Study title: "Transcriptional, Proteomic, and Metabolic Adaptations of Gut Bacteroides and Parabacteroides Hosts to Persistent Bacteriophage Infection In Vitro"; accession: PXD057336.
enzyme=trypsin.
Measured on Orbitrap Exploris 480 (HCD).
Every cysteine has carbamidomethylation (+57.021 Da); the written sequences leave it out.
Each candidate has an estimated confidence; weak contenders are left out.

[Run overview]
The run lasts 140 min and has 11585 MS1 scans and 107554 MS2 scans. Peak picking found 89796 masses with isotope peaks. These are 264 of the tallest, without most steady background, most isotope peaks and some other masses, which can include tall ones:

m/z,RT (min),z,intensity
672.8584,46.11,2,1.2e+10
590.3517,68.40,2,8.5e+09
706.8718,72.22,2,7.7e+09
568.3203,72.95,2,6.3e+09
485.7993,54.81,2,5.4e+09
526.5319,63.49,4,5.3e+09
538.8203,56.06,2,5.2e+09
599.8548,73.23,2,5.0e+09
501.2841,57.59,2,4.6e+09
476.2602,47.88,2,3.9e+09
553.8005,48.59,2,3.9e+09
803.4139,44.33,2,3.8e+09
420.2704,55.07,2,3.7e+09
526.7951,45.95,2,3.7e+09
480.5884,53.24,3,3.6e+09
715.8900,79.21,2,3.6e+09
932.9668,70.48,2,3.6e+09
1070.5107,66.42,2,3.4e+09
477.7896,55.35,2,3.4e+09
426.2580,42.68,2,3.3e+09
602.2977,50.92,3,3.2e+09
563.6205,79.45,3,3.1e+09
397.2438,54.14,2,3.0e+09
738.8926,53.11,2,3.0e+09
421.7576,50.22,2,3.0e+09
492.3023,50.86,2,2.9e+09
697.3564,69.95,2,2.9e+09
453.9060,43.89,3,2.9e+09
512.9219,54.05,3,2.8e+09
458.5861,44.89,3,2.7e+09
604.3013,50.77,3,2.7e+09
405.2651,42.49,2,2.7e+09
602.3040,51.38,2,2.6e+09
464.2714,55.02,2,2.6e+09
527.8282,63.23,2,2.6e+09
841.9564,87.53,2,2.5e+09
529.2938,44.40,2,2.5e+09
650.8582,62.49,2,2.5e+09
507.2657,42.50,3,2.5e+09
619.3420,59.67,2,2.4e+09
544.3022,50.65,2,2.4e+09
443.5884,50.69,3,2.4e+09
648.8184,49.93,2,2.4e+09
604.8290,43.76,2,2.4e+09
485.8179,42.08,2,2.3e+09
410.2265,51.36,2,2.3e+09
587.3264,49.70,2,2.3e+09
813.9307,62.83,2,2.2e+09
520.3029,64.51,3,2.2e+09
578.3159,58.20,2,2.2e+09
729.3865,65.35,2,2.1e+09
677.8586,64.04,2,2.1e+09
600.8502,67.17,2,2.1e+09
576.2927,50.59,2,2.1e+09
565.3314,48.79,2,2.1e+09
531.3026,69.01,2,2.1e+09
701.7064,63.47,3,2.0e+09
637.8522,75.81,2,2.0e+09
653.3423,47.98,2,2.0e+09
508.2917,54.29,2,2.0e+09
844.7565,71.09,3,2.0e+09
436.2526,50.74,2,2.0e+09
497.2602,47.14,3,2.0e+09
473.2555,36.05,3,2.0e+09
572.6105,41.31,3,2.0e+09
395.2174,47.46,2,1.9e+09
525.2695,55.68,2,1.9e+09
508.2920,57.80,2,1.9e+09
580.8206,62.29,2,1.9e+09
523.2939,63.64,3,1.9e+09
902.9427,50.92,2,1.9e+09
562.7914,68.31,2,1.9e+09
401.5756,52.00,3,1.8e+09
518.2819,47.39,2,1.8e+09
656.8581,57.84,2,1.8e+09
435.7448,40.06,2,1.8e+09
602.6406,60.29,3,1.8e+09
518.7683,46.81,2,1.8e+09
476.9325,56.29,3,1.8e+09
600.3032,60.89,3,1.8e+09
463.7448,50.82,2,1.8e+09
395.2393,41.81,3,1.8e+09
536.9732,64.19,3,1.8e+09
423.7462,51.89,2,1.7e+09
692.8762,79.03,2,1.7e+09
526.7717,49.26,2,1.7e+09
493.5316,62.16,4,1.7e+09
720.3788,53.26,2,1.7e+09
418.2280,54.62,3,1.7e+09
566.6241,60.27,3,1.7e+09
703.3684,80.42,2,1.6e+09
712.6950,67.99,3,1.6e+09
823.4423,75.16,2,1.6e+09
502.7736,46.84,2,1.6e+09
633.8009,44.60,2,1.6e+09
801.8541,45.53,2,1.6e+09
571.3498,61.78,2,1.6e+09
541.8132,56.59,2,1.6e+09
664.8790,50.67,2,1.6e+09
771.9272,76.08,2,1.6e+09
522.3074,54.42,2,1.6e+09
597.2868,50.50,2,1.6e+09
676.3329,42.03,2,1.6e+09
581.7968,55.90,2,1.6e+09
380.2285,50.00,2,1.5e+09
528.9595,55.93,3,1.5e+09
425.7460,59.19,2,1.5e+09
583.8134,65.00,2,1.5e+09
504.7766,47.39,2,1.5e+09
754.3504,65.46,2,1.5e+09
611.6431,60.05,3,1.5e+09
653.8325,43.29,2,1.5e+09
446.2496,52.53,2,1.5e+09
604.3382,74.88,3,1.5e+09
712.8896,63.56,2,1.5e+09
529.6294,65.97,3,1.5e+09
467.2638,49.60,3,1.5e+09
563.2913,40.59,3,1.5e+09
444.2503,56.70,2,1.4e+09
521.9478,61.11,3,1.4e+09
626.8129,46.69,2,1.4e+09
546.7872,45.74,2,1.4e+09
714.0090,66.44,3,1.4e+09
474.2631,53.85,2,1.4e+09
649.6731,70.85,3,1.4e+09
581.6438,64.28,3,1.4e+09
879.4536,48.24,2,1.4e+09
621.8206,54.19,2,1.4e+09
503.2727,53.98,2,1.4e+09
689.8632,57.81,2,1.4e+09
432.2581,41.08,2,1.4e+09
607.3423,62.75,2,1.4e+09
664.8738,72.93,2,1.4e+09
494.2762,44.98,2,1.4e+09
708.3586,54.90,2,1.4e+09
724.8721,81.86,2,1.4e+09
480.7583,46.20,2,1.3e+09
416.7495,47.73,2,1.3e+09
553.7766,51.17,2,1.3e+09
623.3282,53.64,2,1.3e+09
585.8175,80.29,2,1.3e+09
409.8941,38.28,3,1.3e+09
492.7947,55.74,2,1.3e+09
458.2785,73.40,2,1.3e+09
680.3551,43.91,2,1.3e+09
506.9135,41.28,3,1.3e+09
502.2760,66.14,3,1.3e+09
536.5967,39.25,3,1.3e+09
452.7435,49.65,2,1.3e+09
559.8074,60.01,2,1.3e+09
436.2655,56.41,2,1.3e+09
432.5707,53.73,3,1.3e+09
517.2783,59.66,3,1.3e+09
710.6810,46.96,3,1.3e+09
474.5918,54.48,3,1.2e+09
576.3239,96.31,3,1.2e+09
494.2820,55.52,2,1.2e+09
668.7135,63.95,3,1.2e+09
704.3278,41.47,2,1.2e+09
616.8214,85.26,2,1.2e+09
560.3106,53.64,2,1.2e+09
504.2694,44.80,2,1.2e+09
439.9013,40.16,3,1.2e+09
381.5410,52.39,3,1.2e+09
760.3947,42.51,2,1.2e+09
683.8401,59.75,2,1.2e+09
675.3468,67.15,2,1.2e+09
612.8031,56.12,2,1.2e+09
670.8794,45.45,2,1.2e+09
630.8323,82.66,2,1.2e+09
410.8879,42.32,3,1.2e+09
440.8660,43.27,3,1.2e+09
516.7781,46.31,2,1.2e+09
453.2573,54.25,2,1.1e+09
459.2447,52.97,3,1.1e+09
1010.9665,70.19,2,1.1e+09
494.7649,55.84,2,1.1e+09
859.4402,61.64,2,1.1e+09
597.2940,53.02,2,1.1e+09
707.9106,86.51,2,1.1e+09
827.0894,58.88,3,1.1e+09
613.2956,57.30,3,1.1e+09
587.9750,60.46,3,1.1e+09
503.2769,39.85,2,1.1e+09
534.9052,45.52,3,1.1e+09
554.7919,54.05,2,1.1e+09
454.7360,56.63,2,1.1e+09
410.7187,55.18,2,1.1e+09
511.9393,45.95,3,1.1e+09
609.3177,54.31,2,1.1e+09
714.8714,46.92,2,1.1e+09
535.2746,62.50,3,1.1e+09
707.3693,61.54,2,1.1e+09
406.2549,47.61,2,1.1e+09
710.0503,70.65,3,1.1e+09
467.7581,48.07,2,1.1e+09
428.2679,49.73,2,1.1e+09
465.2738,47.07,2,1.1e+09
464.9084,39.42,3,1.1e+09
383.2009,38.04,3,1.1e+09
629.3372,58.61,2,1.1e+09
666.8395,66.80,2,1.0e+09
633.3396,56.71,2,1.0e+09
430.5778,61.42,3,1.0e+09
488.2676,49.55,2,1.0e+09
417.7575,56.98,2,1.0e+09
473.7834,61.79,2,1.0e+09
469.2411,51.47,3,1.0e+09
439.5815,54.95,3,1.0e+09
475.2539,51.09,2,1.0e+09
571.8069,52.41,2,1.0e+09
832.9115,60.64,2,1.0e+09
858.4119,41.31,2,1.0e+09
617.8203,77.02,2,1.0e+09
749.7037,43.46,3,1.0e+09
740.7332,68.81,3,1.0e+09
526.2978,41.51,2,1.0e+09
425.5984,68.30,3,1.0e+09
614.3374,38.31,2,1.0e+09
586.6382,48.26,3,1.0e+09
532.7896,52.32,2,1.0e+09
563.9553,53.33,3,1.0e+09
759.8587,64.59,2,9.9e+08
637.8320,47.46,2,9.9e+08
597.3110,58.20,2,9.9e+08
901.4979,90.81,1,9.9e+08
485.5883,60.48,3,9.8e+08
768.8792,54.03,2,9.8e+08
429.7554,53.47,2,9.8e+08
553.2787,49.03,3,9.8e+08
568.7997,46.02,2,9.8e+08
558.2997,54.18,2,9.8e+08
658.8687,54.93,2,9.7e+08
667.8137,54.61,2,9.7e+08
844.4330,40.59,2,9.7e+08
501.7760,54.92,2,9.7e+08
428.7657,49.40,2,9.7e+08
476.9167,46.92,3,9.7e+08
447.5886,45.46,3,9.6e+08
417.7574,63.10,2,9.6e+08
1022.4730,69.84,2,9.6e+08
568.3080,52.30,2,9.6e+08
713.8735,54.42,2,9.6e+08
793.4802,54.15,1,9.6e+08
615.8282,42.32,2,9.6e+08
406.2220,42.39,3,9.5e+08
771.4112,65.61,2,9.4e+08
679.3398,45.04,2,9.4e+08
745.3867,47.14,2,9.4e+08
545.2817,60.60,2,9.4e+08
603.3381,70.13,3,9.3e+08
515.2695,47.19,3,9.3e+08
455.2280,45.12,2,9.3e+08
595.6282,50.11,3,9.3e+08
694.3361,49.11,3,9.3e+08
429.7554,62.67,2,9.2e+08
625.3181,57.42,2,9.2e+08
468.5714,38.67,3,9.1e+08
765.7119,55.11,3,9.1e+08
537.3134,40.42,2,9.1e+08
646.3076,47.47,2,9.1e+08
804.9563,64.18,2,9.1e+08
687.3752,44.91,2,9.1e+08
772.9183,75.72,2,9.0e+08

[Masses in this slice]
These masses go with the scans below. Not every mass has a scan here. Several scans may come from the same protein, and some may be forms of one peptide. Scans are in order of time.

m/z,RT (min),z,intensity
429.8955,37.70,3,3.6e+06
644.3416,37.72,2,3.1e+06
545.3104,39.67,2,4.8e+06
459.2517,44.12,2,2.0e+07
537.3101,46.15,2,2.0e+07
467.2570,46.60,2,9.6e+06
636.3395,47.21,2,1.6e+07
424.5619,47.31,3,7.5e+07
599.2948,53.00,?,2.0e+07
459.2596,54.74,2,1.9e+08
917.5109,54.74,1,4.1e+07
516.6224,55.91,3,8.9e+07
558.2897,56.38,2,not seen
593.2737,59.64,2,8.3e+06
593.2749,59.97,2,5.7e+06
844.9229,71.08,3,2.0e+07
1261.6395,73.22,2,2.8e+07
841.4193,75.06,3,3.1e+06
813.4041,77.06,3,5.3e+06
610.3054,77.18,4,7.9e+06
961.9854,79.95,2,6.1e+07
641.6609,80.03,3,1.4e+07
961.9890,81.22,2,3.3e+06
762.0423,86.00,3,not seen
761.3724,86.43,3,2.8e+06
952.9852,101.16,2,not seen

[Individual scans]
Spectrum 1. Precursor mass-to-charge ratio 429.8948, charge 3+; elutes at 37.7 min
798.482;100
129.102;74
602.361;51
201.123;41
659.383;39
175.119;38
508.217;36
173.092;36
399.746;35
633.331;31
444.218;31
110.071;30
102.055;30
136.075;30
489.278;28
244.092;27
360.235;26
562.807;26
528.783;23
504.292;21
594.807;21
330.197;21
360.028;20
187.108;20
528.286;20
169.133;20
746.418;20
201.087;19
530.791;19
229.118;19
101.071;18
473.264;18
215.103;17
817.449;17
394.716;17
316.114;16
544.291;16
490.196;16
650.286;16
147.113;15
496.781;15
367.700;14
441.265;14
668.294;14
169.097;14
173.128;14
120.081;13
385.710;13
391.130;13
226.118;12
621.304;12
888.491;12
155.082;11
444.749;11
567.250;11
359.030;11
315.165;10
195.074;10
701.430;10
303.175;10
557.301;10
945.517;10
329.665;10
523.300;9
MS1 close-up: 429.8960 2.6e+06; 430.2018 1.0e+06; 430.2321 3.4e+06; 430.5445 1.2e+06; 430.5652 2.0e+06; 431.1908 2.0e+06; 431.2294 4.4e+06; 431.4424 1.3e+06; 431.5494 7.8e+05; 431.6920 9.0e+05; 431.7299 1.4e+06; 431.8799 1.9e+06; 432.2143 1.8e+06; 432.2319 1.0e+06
Peptide call: VDQM[+15.9949]PVLEGKR [0.99]
From: Translation initiation factor IF-3 (infC, A0A6N2RVD3, Bacteroides intestinalis)
Peaks accounted for: imm(Q) 101.071, imm(E) 102.055, y1 175.119, a2 187.108, b2 215.103, a3 315.165, y3 360.235, internal DQM[+15.9949] 391.130, y7^2 399.746, y8-CH4SO^2 441.265, y8^2 473.264, y4 489.278, b4 490.196, y9-H2O^2 528.286, y9-NH3^2 528.783, y10-CH4SO^2 562.807, y10^2 594.807, y5 602.361, y6 701.430, y7 798.482, y8 945.517
Likely also present: VEATAAIEGSGKR, 3+, precursor 430.23. Ions: b2 229.118, y5 504.292, y6 633.331, y7 746.418, y8 817.449, y9 888.491

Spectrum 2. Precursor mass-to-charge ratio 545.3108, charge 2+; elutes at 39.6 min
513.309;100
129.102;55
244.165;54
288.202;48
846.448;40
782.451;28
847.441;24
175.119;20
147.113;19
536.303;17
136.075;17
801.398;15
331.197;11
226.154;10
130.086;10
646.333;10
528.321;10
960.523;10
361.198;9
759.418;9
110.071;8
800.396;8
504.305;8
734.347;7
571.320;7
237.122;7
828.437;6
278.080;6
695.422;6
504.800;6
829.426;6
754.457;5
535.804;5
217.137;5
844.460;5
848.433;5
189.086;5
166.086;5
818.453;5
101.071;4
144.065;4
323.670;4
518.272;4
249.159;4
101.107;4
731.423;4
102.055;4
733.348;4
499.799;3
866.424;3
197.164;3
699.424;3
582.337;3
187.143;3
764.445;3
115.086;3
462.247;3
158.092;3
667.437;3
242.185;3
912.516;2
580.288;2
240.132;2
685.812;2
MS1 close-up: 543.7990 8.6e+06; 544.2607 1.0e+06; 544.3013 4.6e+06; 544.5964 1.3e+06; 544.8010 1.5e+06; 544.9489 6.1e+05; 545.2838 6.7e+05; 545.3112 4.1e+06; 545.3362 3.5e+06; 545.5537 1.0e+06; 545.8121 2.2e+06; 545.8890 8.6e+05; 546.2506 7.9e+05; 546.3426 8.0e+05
Peptide call: RM[+15.9949]TIQLSPK [0.90]
From: Translation initiation factor IF-3 (infC, A0A6N2RVD3, Bacteroides intestinalis)
Peaks accounted for: imm(Q) 101.071, imm(K) 101.107, y1-H2O 129.102, y1-NH3 130.086, y1 147.113, y2-H2O 226.154, y2 244.165, b5^2 323.670, y3 331.197, parent-CH4SO^2 513.309, b4 518.272, parent-H2O^2 536.303, b5-CH4SO 582.337, b5 646.333, b6-CH4SO 695.422, a6 731.423, b6 759.418, b7-CH4SO 782.451, a7 818.453, b7-H2O 828.437, b7-NH3 829.426, b7 846.448

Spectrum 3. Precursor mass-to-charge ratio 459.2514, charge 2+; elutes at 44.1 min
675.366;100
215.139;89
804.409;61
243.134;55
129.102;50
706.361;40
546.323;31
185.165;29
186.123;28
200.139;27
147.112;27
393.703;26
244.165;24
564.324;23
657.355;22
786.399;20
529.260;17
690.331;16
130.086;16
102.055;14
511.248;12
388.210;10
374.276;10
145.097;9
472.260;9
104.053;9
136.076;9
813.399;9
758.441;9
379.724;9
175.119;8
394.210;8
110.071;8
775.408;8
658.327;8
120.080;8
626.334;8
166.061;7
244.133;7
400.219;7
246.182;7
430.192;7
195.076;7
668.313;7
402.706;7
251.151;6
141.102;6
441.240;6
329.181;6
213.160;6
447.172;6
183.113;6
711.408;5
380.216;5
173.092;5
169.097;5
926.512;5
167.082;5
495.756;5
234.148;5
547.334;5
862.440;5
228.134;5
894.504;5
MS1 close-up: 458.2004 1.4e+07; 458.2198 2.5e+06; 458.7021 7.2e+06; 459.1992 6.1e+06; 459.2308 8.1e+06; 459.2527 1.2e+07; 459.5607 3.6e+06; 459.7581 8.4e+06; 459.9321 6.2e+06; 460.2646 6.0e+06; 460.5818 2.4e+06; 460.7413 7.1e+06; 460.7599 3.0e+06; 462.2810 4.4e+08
Peptide call: LEEGDKVK [0.99]
From: Translation initiation factor IF-3 (infC, A0A6N2RVD3, Bacteroides intestinalis)
Peaks accounted for: imm(E) 102.055, y1-H2O 129.102, y1-NH3 130.086, y1 147.112, a2 215.139, b2 243.134, y2 246.182, y6-H2O^2 329.181, y3 374.276, y7-H2O^2 393.703, internal GDKV 400.219, y7^2 402.706, internal EGDK 430.192, y5 546.323, y6-H2O 657.355, y6 675.366, y7-H2O 786.399, y7 804.409

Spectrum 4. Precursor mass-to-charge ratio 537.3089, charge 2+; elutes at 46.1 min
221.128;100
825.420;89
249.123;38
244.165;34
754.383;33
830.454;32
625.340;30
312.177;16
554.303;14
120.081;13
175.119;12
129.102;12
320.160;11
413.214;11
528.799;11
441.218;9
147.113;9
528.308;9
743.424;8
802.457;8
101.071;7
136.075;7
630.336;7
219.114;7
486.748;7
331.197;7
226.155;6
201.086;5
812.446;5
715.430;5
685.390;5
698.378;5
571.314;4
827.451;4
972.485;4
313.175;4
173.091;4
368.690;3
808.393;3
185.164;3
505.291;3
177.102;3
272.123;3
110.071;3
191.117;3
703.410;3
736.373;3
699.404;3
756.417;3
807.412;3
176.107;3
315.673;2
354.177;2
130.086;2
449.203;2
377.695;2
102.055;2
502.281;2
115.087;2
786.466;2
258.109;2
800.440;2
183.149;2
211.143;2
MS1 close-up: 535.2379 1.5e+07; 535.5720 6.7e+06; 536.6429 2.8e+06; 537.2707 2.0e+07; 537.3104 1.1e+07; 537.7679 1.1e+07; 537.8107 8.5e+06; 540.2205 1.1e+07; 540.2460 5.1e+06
Compared with scan 2, the neutral mass is about 16.00 Da lighter. Shared peaks include scan 2's y1, y2 and y3. Moved by the same mass, divided by the ion's charge: that scan's b4 to 502.281, b5 to 630.336, b5^2 to 315.673, b6 to 743.424, b7 to 830.454.
Peptide call: RMTIQLSPK [0.99]
From: Translation initiation factor IF-3 (infC, A0A6N2RVD3, Bacteroides intestinalis)
Peaks accounted for: imm(Q) 101.071, y1-H2O 129.102, y1-NH3 130.086, y1 147.113, y2-H2O 226.155, y2 244.165, b5^2 315.673, y3 331.197, b4 502.281, parent-H2O^2 528.308, parent-NH3^2 528.799, b5 630.336, a6 715.430, b6 743.424, y7 786.466, a7 802.457, b7-H2O 812.446, b7 830.454
Likely also present: TFAEALEHR, 2+, precursor 537.27. Ions: y1 175.119, b2 249.123, y2 312.177, b3 320.160, y3 441.218, b4 449.203, y4 554.303, y5 625.340, y6 754.383, y7 825.420, y8 972.485

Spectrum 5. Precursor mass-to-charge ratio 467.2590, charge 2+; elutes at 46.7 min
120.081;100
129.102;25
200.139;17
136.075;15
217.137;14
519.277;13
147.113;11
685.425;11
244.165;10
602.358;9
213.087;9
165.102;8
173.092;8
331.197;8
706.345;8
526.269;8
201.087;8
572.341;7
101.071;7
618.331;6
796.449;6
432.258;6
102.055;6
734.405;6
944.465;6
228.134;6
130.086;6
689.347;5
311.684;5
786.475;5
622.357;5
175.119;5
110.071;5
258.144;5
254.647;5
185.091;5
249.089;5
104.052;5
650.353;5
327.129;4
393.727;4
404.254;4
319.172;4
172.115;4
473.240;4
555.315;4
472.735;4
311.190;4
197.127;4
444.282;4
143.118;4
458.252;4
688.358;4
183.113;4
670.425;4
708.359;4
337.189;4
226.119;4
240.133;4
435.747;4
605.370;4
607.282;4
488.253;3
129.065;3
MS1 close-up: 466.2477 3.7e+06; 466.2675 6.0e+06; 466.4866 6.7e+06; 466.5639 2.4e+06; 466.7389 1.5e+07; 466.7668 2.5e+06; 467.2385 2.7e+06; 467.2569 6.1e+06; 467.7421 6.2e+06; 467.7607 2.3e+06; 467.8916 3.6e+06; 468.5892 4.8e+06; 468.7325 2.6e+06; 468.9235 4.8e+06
Against scan 2, this peptide measures about 156.10 Da lighter. Shared peaks include scan 2's y1, y2 and y3.
Peptide call: M[+15.9949]TIQLSPK [0.99]
From: Translation initiation factor IF-3 (infC, A0A6N2RVD3, Bacteroides intestinalis)
Peaks accounted for: imm(Q) 101.071, imm(M) 104.052, y1-H2O 129.102, y1-NH3 130.086, y1 147.113, b2-CH4SO 185.091, y2 244.165, b2 249.089, y3 331.197, y4 444.282, parent-H2O^2 458.252, y5-NH3 555.315, y5 572.341, y6 685.425, y7 786.475

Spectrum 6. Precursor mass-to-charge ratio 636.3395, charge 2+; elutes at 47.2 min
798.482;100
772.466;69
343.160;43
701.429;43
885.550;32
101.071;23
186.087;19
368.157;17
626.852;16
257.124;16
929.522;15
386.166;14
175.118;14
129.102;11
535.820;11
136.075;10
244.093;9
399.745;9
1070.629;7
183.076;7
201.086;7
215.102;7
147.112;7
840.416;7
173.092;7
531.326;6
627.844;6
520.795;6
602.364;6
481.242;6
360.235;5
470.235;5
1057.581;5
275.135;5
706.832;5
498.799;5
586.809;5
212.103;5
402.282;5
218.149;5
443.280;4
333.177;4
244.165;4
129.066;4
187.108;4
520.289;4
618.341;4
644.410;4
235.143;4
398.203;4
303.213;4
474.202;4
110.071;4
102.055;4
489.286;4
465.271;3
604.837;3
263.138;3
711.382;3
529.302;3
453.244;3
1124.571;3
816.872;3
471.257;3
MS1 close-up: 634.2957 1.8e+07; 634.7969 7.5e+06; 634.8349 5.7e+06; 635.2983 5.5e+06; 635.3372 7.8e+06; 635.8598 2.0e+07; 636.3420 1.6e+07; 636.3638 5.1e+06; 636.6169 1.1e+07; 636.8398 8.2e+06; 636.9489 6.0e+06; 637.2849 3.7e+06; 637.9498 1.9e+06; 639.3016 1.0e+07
Compared with scan 1, the neutral mass is about 16.00 Da lighter. The peaks in common include that scan's b2, y1, y3, y5, y6, y7 and y7^2. Moved by the same mass, divided by the ion's charge: that scan's b4 to 474.202, y8 to 929.522, y10^2 to 586.809.
Peptide call: VDQMPVLEGKR [0.99]
From: Translation initiation factor IF-3 (infC, A0A6N2RVD3, Bacteroides intestinalis)
Peaks accounted for: imm(Q) 101.071, imm(E) 102.055, y1 175.118, a2 187.108, b2 215.102, internal DQ 244.093, y2 303.213, b3 343.160, y3 360.235, y7^2 399.745, b4 474.202, y9-H2O^2 520.289, y10^2 586.809, y5 602.364, y6 701.429, y7 798.482, y8 929.522, y9 1057.581
Likely also present: AGM[+15.9949]GYCGAGNIEQLHDAK, 3+, precursor 636.62. Ions: b2 129.066, y1 147.112, y2 218.149, y3 333.177, y4 470.235, y6 711.382, y7 840.416, y10 1124.571

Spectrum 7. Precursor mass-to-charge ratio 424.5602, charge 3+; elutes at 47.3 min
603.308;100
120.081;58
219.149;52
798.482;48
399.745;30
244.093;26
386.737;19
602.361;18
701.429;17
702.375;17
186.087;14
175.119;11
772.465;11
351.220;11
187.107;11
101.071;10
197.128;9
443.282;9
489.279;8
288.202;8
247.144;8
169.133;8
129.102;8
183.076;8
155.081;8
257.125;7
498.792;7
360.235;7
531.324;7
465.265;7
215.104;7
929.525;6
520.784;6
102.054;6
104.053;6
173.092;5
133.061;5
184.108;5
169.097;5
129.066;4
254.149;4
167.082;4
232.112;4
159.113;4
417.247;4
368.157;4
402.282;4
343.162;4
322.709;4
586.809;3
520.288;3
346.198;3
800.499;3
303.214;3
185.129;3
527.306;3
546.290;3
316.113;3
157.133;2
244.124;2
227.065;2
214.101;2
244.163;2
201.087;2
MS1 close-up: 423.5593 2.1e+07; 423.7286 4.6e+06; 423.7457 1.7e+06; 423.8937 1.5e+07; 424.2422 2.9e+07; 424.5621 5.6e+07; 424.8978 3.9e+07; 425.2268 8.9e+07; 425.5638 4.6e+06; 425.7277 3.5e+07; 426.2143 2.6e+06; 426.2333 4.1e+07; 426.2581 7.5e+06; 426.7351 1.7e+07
Same neutral mass as scan 6, at another charge and at about the same time. Recurring here: scan 6's y2, y3, y5, y6, y7, y7^2, y8 and y10^2.
Peptide call: VDQMPVLEGKR [0.90]
From: Translation initiation factor IF-3 (infC, A0A6N2RVD3, Bacteroides intestinalis)
Peaks accounted for: imm(Q) 101.071, imm(E) 102.054, imm(M) 104.053, y1 175.119, a2 187.107, b2 215.104, y2 303.214, b3 343.162, y6^2 351.220, y3 360.235, y7^2 399.745, y8^2 465.265, y4 489.279, y9-H2O^2 520.288, y9-NH3^2 520.784, y10^2 586.809, y5 602.361, y6 701.429, y7 798.482, y8 929.525
Likely also present: FVGEEIR, 2+, precursor 425.23. Ions: b2 247.144, y2 288.202, y3 417.247, y4 546.290, y5 603.308, y6 702.375

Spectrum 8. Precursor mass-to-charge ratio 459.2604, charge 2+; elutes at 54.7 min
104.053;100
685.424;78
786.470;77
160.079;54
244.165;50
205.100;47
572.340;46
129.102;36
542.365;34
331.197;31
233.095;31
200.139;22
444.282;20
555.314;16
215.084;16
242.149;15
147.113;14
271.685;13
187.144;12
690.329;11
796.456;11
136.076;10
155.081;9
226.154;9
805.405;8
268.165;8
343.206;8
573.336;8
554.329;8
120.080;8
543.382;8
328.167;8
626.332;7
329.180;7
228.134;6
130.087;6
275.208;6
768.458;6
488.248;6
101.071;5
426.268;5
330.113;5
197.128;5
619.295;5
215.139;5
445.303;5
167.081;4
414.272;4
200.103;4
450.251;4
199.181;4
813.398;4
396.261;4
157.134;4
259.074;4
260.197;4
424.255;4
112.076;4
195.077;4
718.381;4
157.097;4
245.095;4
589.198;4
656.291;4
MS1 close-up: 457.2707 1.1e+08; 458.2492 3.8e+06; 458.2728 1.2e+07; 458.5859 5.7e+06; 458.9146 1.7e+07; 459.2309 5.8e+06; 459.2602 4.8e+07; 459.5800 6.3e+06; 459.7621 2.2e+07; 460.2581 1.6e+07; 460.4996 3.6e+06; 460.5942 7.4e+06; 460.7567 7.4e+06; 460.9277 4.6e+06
Compared with scan 5, the neutral mass is about 16.00 Da lighter. The peaks in common include that scan's y1, y2, y3, y4, y5, y6 and y7. Moved by the same mass: scan 5's b2 to 233.095.
Peptide call: MTIQLSPK [0.99]
From: Translation initiation factor IF-3 (infC, A0A6N2RVD3, Bacteroides intestinalis)
Peaks accounted for: imm(Q) 101.071, imm(M) 104.053, y1-H2O 129.102, y1-NH3 130.087, y1 147.113, internal TI-CO 187.144, internal TI-H2O 197.128, a2 205.100, b2-H2O 215.084, internal TI 215.139, y2-H2O 226.154, b2 233.095, internal IQ 242.149, y2 244.165, b3-H2O 328.167, internal QLS 329.180, y3 331.197, y4-H2O 426.268, y4 444.282, parent-H2O^2 450.251, y5-H2O 554.329, y5-NH3 555.314, y5 572.340, y6 685.424, y7-H2O 768.458, y7 786.470

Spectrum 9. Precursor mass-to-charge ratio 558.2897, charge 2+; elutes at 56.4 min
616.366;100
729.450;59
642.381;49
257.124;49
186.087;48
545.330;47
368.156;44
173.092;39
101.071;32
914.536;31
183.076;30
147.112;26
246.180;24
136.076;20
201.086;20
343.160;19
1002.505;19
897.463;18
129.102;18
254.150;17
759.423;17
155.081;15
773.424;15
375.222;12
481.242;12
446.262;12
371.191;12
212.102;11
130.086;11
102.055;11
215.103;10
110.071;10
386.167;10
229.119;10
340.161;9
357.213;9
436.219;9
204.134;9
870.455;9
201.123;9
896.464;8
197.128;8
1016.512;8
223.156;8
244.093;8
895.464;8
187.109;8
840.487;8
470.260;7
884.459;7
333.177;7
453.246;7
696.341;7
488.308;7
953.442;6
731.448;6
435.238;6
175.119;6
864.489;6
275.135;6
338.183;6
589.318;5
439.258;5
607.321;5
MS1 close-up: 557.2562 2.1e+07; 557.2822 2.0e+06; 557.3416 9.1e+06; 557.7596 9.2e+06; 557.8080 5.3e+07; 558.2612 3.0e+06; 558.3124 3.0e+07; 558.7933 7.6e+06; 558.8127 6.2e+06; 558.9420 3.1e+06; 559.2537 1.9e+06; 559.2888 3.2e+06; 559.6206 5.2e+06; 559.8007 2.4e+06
Compared with scan 7, the neutral mass is about 156.09 Da lighter. Recurring here: scan 7's b2 and b3. Moved by the same mass: scan 7's y3 to 204.134 (y2 here), y4 to 333.177 (y3 here), y5 to 446.262 (y4 here), y6 to 545.330 (y5 here), y7 to 642.381 (y6 here).
Peptide call: VDQMPVLEGK [0.99]
From: Translation initiation factor IF-3 (infC, A0A6N2RVD3, Bacteroides intestinalis)
Peaks accounted for: imm(Q) 101.071, imm(E) 102.055, y1-H2O 129.102, y1-NH3 130.086, y1 147.112, a2 187.109, y2 204.134, b2 215.103, y3 333.177, b3 343.160, internal PVLE 439.258, y4 446.262, y5 545.330, y6 642.381, y7 773.424, y8-NH3 884.459, y9 1016.512

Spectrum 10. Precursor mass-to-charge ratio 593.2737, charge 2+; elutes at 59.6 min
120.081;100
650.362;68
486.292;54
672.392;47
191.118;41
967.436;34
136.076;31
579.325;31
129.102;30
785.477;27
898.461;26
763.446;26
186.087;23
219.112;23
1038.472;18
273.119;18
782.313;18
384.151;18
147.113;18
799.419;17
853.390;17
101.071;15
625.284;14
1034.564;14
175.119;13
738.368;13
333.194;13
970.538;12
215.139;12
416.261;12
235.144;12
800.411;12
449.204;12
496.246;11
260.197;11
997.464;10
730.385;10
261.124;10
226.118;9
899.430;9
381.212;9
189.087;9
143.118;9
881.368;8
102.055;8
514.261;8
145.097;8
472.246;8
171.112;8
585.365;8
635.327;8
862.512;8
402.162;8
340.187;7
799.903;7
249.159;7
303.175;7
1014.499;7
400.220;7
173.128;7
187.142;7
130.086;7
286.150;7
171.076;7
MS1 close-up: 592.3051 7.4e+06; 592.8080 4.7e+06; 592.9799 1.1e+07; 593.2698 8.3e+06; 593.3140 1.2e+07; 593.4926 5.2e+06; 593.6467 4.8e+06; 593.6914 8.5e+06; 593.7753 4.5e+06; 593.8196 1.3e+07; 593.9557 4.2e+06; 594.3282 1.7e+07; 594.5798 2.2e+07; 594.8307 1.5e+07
Peptide call: FANDLEDYAK [0.99]
From: Translation initiation factor IF-3 (infC, A0A6N2RVD3, Bacteroides intestinalis)
Peaks accounted for: imm(E) 102.055, imm(F) 120.081, y1-H2O 129.102, y1-NH3 130.086, imm(Y) 136.076, y1 147.113, a2 191.118, b2 219.112, y3 381.212, y4 496.246, y5 625.284, y6 738.368, y7 853.390, y8 967.436, y9 1038.472
Likely also present: QGDTVNKGDVIAYIQR, 3+, precursor 592.98. Ions: y1 175.119, b2 186.087, y2 303.175, b4 402.162, y3 416.261, y4 579.325, y5 650.362, y6 763.446, y7 862.512, y9 1034.564

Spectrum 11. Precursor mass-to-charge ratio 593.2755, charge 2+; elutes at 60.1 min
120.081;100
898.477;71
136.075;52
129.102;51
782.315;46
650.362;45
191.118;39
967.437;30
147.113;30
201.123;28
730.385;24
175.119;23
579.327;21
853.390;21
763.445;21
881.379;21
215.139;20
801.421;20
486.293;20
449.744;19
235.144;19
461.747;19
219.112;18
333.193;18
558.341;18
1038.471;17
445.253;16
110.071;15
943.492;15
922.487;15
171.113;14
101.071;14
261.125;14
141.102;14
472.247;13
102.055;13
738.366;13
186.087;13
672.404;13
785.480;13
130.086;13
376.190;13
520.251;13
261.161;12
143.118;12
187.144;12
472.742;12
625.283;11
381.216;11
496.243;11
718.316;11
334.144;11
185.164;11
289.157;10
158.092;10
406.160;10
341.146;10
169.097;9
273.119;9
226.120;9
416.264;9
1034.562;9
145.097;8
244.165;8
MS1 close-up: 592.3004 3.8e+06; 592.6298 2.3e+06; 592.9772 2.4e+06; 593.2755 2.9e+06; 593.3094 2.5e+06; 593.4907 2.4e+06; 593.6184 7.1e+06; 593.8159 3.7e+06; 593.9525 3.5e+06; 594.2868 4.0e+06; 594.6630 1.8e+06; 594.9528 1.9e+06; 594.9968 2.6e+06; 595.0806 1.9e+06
The same precursor as scan 10 and at about the same time. Recurring here: that scan's y1, y3, y4, y5, y6, y7, y8 and y9.
Peptide call: FANDLEDYAK [0.99]
From: Translation initiation factor IF-3 (infC, A0A6N2RVD3, Bacteroides intestinalis)
Peaks accounted for: imm(E) 102.055, imm(F) 120.081, y1-H2O 129.102, y1-NH3 130.086, imm(Y) 136.075, y1 147.113, a2 191.118, y2-NH3 201.123, b2 219.112, y3 381.216, y4 496.243, y5 625.283, y6 738.366, y7 853.390, y8 967.437, y9 1038.471
Likely also present: HLGPDM[+15.9949]DVPAGDIGVGGR, 3+, precursor 593.62. Ions: y1 175.119, y5 445.253, b5 520.251, y8 730.385, b7 782.315, y9 801.421, b8 881.379, y10 898.477

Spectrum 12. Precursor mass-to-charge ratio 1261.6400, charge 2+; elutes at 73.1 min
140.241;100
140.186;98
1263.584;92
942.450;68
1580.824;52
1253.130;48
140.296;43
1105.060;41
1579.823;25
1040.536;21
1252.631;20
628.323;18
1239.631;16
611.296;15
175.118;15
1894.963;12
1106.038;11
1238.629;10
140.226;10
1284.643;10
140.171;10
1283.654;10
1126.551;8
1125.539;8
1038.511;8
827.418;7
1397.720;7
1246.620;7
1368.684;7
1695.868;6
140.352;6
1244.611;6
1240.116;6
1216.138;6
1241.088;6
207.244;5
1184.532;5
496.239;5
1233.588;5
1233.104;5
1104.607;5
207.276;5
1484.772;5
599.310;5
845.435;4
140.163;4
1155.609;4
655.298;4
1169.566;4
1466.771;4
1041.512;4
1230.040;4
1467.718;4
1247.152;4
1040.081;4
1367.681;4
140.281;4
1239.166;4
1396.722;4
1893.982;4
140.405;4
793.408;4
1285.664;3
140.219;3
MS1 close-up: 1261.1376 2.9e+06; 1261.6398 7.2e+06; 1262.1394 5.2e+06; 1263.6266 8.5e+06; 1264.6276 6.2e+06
Peptide call: unidentified

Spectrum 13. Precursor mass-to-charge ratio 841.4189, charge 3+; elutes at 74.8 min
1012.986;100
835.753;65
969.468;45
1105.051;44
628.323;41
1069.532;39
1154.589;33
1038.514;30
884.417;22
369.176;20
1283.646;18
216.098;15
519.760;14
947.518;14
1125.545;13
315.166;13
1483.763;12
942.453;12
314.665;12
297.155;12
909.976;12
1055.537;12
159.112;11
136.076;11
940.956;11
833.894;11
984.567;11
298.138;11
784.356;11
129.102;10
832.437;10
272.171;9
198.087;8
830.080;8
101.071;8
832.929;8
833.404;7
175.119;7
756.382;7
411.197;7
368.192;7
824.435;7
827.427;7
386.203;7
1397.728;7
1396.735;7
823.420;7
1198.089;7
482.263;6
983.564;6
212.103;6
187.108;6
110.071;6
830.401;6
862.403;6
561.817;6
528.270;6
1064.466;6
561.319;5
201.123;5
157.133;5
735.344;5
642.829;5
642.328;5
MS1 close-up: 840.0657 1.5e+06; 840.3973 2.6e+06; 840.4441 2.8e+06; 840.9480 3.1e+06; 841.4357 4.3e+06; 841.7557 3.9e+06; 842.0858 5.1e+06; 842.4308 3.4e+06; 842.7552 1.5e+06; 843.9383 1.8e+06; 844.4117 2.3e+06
Peptide call: LAEEREVDLVEISPNAQPPVCR via the M+1 peak [0.85]
From: Translation initiation factor IF-3 (infC, A0A6N2RVD3, Bacteroides intestinalis)
Peaks accounted for: imm(Q) 101.071, a2 157.133, y1 175.119, internal AQP 297.155, y5^2 314.665, y5^2+i 315.166, internal PNAQ 411.197, y9^2 519.760, b9^2 528.270, y5 628.323, b11^2 642.328, b11^2+i 642.829, y6 756.382, b7 827.427, b8 942.453, y9 1038.514, b9 1055.537, y10 1125.545, b11 1283.646, b12 1396.735, b12+i 1397.728, b13 1483.763

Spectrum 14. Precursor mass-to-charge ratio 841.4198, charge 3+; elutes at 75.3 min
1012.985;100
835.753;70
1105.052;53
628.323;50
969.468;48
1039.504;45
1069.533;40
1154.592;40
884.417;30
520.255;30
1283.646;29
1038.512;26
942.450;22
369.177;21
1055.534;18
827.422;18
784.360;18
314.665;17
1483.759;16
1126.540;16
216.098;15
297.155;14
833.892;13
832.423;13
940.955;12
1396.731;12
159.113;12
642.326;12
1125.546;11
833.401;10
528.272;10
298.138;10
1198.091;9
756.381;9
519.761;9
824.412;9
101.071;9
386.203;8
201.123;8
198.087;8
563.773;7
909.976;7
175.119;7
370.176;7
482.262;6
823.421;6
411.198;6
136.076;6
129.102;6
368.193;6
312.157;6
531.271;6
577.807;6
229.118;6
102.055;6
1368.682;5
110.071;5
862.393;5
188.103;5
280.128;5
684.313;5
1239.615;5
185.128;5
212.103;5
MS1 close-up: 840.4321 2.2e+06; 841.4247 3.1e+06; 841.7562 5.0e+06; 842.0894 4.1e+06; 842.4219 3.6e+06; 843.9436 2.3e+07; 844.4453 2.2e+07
Peptide call: LAEEREVDLVEISPN[+0.9840]AQPPVCR [0.85]
From: Translation initiation factor IF-3 (infC, A0A6N2RVD3, Bacteroides intestinalis)
Peaks accounted for: imm(Q) 101.071, imm(E) 102.055, y1 175.119, b2 185.128, internal IS 201.123, internal EV 229.118, internal AQP 297.155, y5^2 314.665, b9-NH3^2 519.761, y9^2 520.255, b9^2 528.272, y4 531.271, y10^2 563.773, b10^2 577.807, y5 628.323, b11^2 642.326, y6 756.381, b7 827.422, parent-NH3^3 835.753, b8 942.450, b9-NH3 1038.512, y9 1039.504, b9 1055.534, y19^2 1105.052, y10 1126.540, b10 1154.592, y11 1239.615, b11 1283.646, b12 1396.731, b13 1483.759

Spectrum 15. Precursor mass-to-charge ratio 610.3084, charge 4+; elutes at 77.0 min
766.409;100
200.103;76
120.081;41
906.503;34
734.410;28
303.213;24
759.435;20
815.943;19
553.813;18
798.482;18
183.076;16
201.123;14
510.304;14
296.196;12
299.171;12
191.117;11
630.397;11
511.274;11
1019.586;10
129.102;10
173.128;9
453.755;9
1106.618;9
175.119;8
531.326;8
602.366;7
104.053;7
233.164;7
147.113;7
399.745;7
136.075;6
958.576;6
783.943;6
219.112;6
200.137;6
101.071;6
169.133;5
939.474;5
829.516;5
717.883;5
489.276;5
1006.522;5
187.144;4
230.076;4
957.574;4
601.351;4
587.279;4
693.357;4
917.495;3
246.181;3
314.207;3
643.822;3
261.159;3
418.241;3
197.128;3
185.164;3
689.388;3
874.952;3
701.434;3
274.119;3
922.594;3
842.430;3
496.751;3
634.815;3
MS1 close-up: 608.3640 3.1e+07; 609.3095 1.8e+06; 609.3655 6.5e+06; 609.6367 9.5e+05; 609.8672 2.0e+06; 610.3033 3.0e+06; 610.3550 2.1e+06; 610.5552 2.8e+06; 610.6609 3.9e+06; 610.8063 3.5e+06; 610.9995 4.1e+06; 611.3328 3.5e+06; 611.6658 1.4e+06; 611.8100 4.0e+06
Relative to scan 6, this peptide measures about 1166.54 Da heavier. The peaks in common include scan 6's y1, y2, y5, y6, y7 and y7^2.
Peptide call: FANDLEDYAKVDQMPVLEGKR [0.70] or FANDLEDFAKVDQM[+15.9949]PVLEGKR [0.15]
The fragments do not clearly separate these candidates.
From: Translation initiation factor IF-3 (infC, A0A6N2RVD3, Bacteroides intestinalis), if the peptide is right
Fragments explained for the leading candidate: imm(Q) 101.071, imm(M) 104.053, imm(F) 120.081, imm(Y) 136.075, y1 175.119, a2 191.117, b2 219.112, y2 303.213, y7^2 399.745, y4 489.276, y5 602.366, y6 701.434, y7 798.482, y15^2 874.952, y16^2 939.474
Likely also present: ISIFEVIDKR, 2+, precursor 610.35. Ions: b2 201.123, b3 314.207, y3 418.241, y4 531.326, y5 630.397, b6 689.388, y6 759.435, y7 906.503, b8 917.495, y8 1019.586, y9 1106.618

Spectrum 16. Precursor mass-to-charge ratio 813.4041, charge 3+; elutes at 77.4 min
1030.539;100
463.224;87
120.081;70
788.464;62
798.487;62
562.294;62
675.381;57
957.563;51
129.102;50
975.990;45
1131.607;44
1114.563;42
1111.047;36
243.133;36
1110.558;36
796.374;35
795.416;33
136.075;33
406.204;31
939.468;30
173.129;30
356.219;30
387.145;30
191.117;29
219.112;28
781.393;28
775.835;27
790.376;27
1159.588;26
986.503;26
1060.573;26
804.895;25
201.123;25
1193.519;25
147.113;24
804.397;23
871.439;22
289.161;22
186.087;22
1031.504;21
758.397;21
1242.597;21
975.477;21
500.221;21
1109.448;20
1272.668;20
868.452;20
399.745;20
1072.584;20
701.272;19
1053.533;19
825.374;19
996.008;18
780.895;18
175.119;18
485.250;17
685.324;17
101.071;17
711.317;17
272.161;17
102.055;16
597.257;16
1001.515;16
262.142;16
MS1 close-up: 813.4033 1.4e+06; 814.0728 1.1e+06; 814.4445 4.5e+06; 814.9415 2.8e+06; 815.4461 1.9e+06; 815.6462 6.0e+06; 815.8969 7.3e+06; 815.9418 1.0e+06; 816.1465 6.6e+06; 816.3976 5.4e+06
Relative to scan 6, this peptide measures about 1166.53 Da heavier. Shared peaks include scan 6's y1, y7 and y7^2.
Peptide call: FANDLEDYAKVDQMPVLEGKR [0.70] or FANDLEDFAKVDQM[+15.9949]PVLEGKR [0.20]
The fragments do not clearly separate these candidates.
From: Translation initiation factor IF-3 (infC, A0A6N2RVD3, Bacteroides intestinalis), if the peptide is right
Fragments explained for the leading candidate: imm(Q) 101.071, imm(E) 102.055, imm(F) 120.081, imm(Y) 136.075, y1 175.119, a2 191.117, b2 219.112, y7^2 399.745, y7 798.487, y16^2 939.468, b17^2 975.477, y17^2 996.008, y18^2 1053.533, y19^2 1110.558
Likely also present: KAM[+15.9949]SDAGLSNSDIDEVILVGGSSR, 3+, precursor 813.07. Ions: y4 406.204, y5 463.224, y6 562.294, y7 675.381, y8 788.464, b8 790.376, y11 1131.607, b12 1193.519

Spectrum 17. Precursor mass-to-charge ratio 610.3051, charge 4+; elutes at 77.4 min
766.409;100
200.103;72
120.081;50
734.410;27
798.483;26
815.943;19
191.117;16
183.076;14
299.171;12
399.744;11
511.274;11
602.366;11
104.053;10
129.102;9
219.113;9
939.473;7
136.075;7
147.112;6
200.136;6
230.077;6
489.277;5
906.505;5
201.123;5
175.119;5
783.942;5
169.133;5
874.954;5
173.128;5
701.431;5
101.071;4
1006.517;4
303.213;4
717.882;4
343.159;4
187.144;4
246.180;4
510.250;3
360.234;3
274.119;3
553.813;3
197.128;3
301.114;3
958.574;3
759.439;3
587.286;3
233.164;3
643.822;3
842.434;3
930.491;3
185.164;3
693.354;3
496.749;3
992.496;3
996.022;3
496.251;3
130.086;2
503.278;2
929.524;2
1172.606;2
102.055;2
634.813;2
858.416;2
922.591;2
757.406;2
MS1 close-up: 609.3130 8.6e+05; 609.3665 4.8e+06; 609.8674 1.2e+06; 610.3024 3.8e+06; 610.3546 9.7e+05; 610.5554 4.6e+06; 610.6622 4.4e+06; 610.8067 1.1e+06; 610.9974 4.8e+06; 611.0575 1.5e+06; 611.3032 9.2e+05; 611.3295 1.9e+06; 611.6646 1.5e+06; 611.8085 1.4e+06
Against scan 6, the neutral mass is about 1166.53 Da heavier. Recurring here: scan 6's y1, y2, y3, y5, y6, y7, y7^2 and y8.
Peptide call: FANDLEDYAKVDQMPVLEGKR [0.99]
From: Translation initiation factor IF-3 (infC, A0A6N2RVD3, Bacteroides intestinalis)
Peaks accounted for: imm(Q) 101.071, imm(E) 102.055, imm(M) 104.053, imm(F) 120.081, imm(Y) 136.075, y1 175.119, a2 191.117, b2 219.113, internal AND 301.114, y2 303.213, internal NDL 343.159, y3 360.234, y7^2 399.744, y4 489.277, y5 602.366, y6 701.431, y7 798.483, y15^2 874.954, y8 929.524, y16^2 939.473, y17^2 996.022, y10 1172.606

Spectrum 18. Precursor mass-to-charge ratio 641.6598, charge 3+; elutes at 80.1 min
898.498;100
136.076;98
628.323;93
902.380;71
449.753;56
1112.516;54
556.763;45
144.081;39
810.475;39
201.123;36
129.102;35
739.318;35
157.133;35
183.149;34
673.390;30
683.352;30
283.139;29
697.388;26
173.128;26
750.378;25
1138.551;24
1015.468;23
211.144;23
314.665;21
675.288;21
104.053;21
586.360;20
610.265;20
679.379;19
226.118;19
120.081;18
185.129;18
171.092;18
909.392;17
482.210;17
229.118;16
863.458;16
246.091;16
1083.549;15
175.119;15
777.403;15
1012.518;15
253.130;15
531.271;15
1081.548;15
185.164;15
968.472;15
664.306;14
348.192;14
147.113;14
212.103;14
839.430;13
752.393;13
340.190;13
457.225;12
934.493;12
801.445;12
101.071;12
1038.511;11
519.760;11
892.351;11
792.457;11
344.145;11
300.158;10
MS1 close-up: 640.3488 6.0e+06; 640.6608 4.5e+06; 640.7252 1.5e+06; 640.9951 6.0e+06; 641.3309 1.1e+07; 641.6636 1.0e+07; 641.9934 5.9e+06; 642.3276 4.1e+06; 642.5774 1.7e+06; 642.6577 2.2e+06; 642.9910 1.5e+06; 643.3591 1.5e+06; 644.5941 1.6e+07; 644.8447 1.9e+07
Compared with scan 14, the neutral mass is about 599.28 Da lighter. Recurring here: scan 14's y1, y4, y5 and y5^2.
Peptide call: EVDLVEISPNAQPPVCR [0.90]
From: Translation initiation factor IF-3 (infC, A0A6N2RVD3, Bacteroides intestinalis)
Peaks accounted for: imm(Q) 101.071, y1 175.119, a2 201.123, b2 229.118, y5^2 314.665, b3 344.145, b4 457.225, y9^2 519.760, y4 531.271, y5 628.323, y9 1038.511
Likely also present: MNPGQFYALPQSPQTLK, 3+, precursor 640.66. Ions: y1 147.113, b2 246.091, y5 586.360, y6 673.390, b6 675.288, y7 801.445, y8 898.498, b8 909.392

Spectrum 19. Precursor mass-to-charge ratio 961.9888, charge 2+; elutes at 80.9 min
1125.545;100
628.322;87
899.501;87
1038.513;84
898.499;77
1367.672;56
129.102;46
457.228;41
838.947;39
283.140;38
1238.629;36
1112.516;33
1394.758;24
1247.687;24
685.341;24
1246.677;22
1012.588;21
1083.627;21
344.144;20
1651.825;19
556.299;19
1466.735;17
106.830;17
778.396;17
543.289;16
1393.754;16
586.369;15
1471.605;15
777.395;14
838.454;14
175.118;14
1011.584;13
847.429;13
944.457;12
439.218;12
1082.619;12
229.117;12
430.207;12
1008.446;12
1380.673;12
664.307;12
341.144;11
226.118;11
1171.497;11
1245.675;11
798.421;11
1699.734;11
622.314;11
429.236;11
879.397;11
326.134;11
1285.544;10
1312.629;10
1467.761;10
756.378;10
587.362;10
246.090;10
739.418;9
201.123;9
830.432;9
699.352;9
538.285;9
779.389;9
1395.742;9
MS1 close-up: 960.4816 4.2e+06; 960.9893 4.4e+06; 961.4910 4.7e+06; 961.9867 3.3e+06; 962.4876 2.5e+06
The same neutral mass as scan 18, in a different charge state. Recurring here: scan 18's b2, b3, b4, y1, y5 and y9.
Peptide call: EVDLVEISPNAQPPVCR [0.99]
From: Translation initiation factor IF-3 (infC, A0A6N2RVD3, Bacteroides intestinalis)
Peaks accounted for: y1 175.118, a2 201.123, b2 229.117, internal PNA 283.140, b3-H2O 326.134, b3 344.144, a4 429.236, b4-H2O 439.218, b4 457.228, b5-H2O 538.285, b5 556.299, y5 628.322, b6 685.341, y6 756.378, b7 798.421, y9 1038.513, y10 1125.545, y11 1238.629, y12 1367.672, y13 1466.735
Likely also present: MNPGQFYALPQSPQTLK, 2+, precursor 960.48. Ions: b2 246.090, y8 898.499, y9 1011.584, y10 1082.619, y11 1245.675

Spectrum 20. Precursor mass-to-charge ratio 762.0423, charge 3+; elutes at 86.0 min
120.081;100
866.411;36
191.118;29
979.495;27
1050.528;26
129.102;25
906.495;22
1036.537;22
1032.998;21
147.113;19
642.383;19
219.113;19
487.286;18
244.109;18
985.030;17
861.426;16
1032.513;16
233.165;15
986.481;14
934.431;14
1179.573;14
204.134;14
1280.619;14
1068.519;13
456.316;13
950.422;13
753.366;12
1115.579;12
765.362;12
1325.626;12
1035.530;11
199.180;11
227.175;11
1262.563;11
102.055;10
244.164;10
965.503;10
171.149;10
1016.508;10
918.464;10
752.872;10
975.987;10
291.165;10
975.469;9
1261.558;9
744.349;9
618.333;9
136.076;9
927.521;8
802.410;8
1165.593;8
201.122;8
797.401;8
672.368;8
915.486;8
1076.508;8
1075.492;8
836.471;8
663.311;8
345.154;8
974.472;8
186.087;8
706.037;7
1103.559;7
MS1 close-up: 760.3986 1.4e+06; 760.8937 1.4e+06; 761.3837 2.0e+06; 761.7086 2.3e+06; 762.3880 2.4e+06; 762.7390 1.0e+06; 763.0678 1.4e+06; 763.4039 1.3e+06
Peptide call: FANDLEDYAKVDQMPVLEGK via the M+2 peak [0.80] or FAN[+0.9840]DLEDYAKVDQMPVLEGK via the M+1 peak [0.10]
The 1 Da shift has two readings: isotope or deamidation.
From: Translation initiation factor IF-3 (infC, A0A6N2RVD3, Bacteroides intestinalis)
Fragments explained for the leading candidate: imm(E) 102.055, imm(F) 120.081, y1-H2O 129.102, imm(Y) 136.076, y1 147.113, a2 191.118, y2 204.134, b2 219.113, y6 642.383, y15^2 861.426, b17^2 975.469, y9 1016.508, y18^2 1032.513, y10 1115.579

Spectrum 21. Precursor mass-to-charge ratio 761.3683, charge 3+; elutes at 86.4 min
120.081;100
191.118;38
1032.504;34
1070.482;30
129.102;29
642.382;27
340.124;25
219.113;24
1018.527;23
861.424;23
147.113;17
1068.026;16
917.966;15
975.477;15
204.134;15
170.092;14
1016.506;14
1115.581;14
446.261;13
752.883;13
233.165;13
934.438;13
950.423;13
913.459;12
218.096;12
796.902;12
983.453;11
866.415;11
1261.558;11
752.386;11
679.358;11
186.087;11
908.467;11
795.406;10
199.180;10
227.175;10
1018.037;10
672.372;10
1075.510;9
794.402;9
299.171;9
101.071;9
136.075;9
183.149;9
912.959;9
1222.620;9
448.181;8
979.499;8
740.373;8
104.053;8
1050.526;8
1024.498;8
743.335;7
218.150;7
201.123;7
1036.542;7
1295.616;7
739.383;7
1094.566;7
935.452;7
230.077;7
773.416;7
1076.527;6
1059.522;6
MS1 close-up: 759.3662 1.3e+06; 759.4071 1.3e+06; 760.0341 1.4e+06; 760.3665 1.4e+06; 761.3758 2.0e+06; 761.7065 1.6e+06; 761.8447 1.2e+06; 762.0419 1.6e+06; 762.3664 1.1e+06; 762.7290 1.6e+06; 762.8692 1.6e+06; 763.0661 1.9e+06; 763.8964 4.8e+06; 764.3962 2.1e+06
Against scan 17, the neutral mass is about 156.11 Da lighter. Shared peaks include that scan's b2. Moved by the same mass, divided by the ion's charge: scan 17's y5 to 446.261 (y4 here), y7 to 642.382 (y6 here), y8 to 773.416 (y7 here), y10 to 1016.506 (y9 here), y15^2 to 796.902 (y14^2 here).
Peptide call: FANDLEDYAKVDQMPVLEGK [0.99]
From: Translation initiation factor IF-3 (infC, A0A6N2RVD3, Bacteroides intestinalis)
Peaks accounted for: imm(Q) 101.071, imm(M) 104.053, imm(F) 120.081, y1-H2O 129.102, imm(Y) 136.075, y1 147.113, internal AN 186.087, a2 191.118, y2 204.134, b2 219.113, internal ND 230.077, y4 446.261, b4 448.181, y6 642.382, y13^2 739.383, y7 773.416, y14^2 796.902, y15^2 861.424, y16^2 917.966, b17^2 975.477, y9 1016.506, y18^2 1032.504, y19^2 1068.026, y10 1115.581

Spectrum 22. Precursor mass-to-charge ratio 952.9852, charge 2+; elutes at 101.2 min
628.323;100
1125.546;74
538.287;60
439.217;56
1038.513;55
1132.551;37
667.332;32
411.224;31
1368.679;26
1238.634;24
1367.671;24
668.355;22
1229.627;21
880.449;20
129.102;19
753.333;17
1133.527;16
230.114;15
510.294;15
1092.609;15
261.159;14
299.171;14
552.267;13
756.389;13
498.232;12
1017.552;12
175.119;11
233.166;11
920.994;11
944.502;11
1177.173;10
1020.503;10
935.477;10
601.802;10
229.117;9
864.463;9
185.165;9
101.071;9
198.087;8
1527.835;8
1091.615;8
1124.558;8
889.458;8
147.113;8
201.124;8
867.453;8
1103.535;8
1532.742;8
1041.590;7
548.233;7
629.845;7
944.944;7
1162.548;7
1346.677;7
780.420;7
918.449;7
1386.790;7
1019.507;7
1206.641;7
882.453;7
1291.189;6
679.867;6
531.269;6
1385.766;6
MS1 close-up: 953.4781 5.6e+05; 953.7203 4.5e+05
Against scan 18, this peptide measures about 18.00 Da lighter. Recurring here: that scan's b2, y1, y4, y5 and y9. Shifted by that mass: scan 18's b4 to 439.217.
Peptide call: EVD[-18.0106]LVEISPNAQPPVCR [0.80] or E[-18.0106]VDLVEISPNAQPPVCR [0.05]
The peaks do not settle the modification site.
From: Translation initiation factor IF-3 (infC, A0A6N2RVD3, Bacteroides intestinalis)
Fragments explained for the leading candidate: imm(Q) 101.071, y1 175.119, a2 201.124, b2 229.117, a4 411.224, b4 439.217, a5 510.294, y4 531.269, b5 538.287, y5 628.323, b6 667.332, y6 756.389, b7 780.420, b8 867.453, y9 1038.513, y10 1125.546, b11-NH3 1132.551, y11 1238.634, y12 1367.671, y12+i 1368.679

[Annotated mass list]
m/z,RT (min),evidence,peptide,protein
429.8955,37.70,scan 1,VDQM[+15.9949]PVLEGKR,infC
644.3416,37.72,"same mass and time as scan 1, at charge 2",VDQM[+15.9949]PVLEGKR,infC
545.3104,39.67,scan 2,RM[+15.9949]TIQLSPK,infC
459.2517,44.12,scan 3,LEEGDKVK,infC
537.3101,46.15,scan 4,RMTIQLSPK,infC
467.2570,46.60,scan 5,M[+15.9949]TIQLSPK,infC
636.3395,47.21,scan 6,VDQMPVLEGKR,infC
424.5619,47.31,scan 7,VDQMPVLEGKR,infC
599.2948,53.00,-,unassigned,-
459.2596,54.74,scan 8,MTIQLSPK,infC
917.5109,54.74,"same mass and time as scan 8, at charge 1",MTIQLSPK,infC
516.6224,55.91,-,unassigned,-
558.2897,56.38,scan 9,VDQMPVLEGK,infC
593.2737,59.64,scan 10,FANDLEDYAK,infC
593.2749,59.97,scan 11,FANDLEDYAK,infC
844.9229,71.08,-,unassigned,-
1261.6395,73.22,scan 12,unassigned,-
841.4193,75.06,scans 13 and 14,LAEEREVDLVEISPNAQPPVCR via the M+1 peak,infC
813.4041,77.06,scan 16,FANDLEDYAKVDQMPVLEGKR (uncertain),"infC, if the peptide is right"
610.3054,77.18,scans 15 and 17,FANDLEDYAKVDQMPVLEGKR,infC
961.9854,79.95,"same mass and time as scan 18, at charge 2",EVDLVEISPNAQPPVCR,infC
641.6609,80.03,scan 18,EVDLVEISPNAQPPVCR,infC
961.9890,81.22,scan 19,EVDLVEISPNAQPPVCR,infC
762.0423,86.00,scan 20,FANDLEDYAKVDQMPVLEGK via the M+2 peak (uncertain),infC
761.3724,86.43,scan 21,FANDLEDYAKVDQMPVLEGK,infC
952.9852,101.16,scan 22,EVD[-18.0106]LVEISPNAQPPVCR (site uncertain),infC

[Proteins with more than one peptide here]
- Scans 1, 2, 3, 4, 5, 6, 7, 8, 9, 10, 11, 13, 14, 17, 18, 19, 20, 21 and 22: 10 peptides of Translation initiation factor IF-3 (infC, A0A6N2RVD3, Bacteroides intestinalis). These scans cover residues 56-77, 129-136 and 159-187 of its 213 residues. Scans 15 and 16 may belong here too.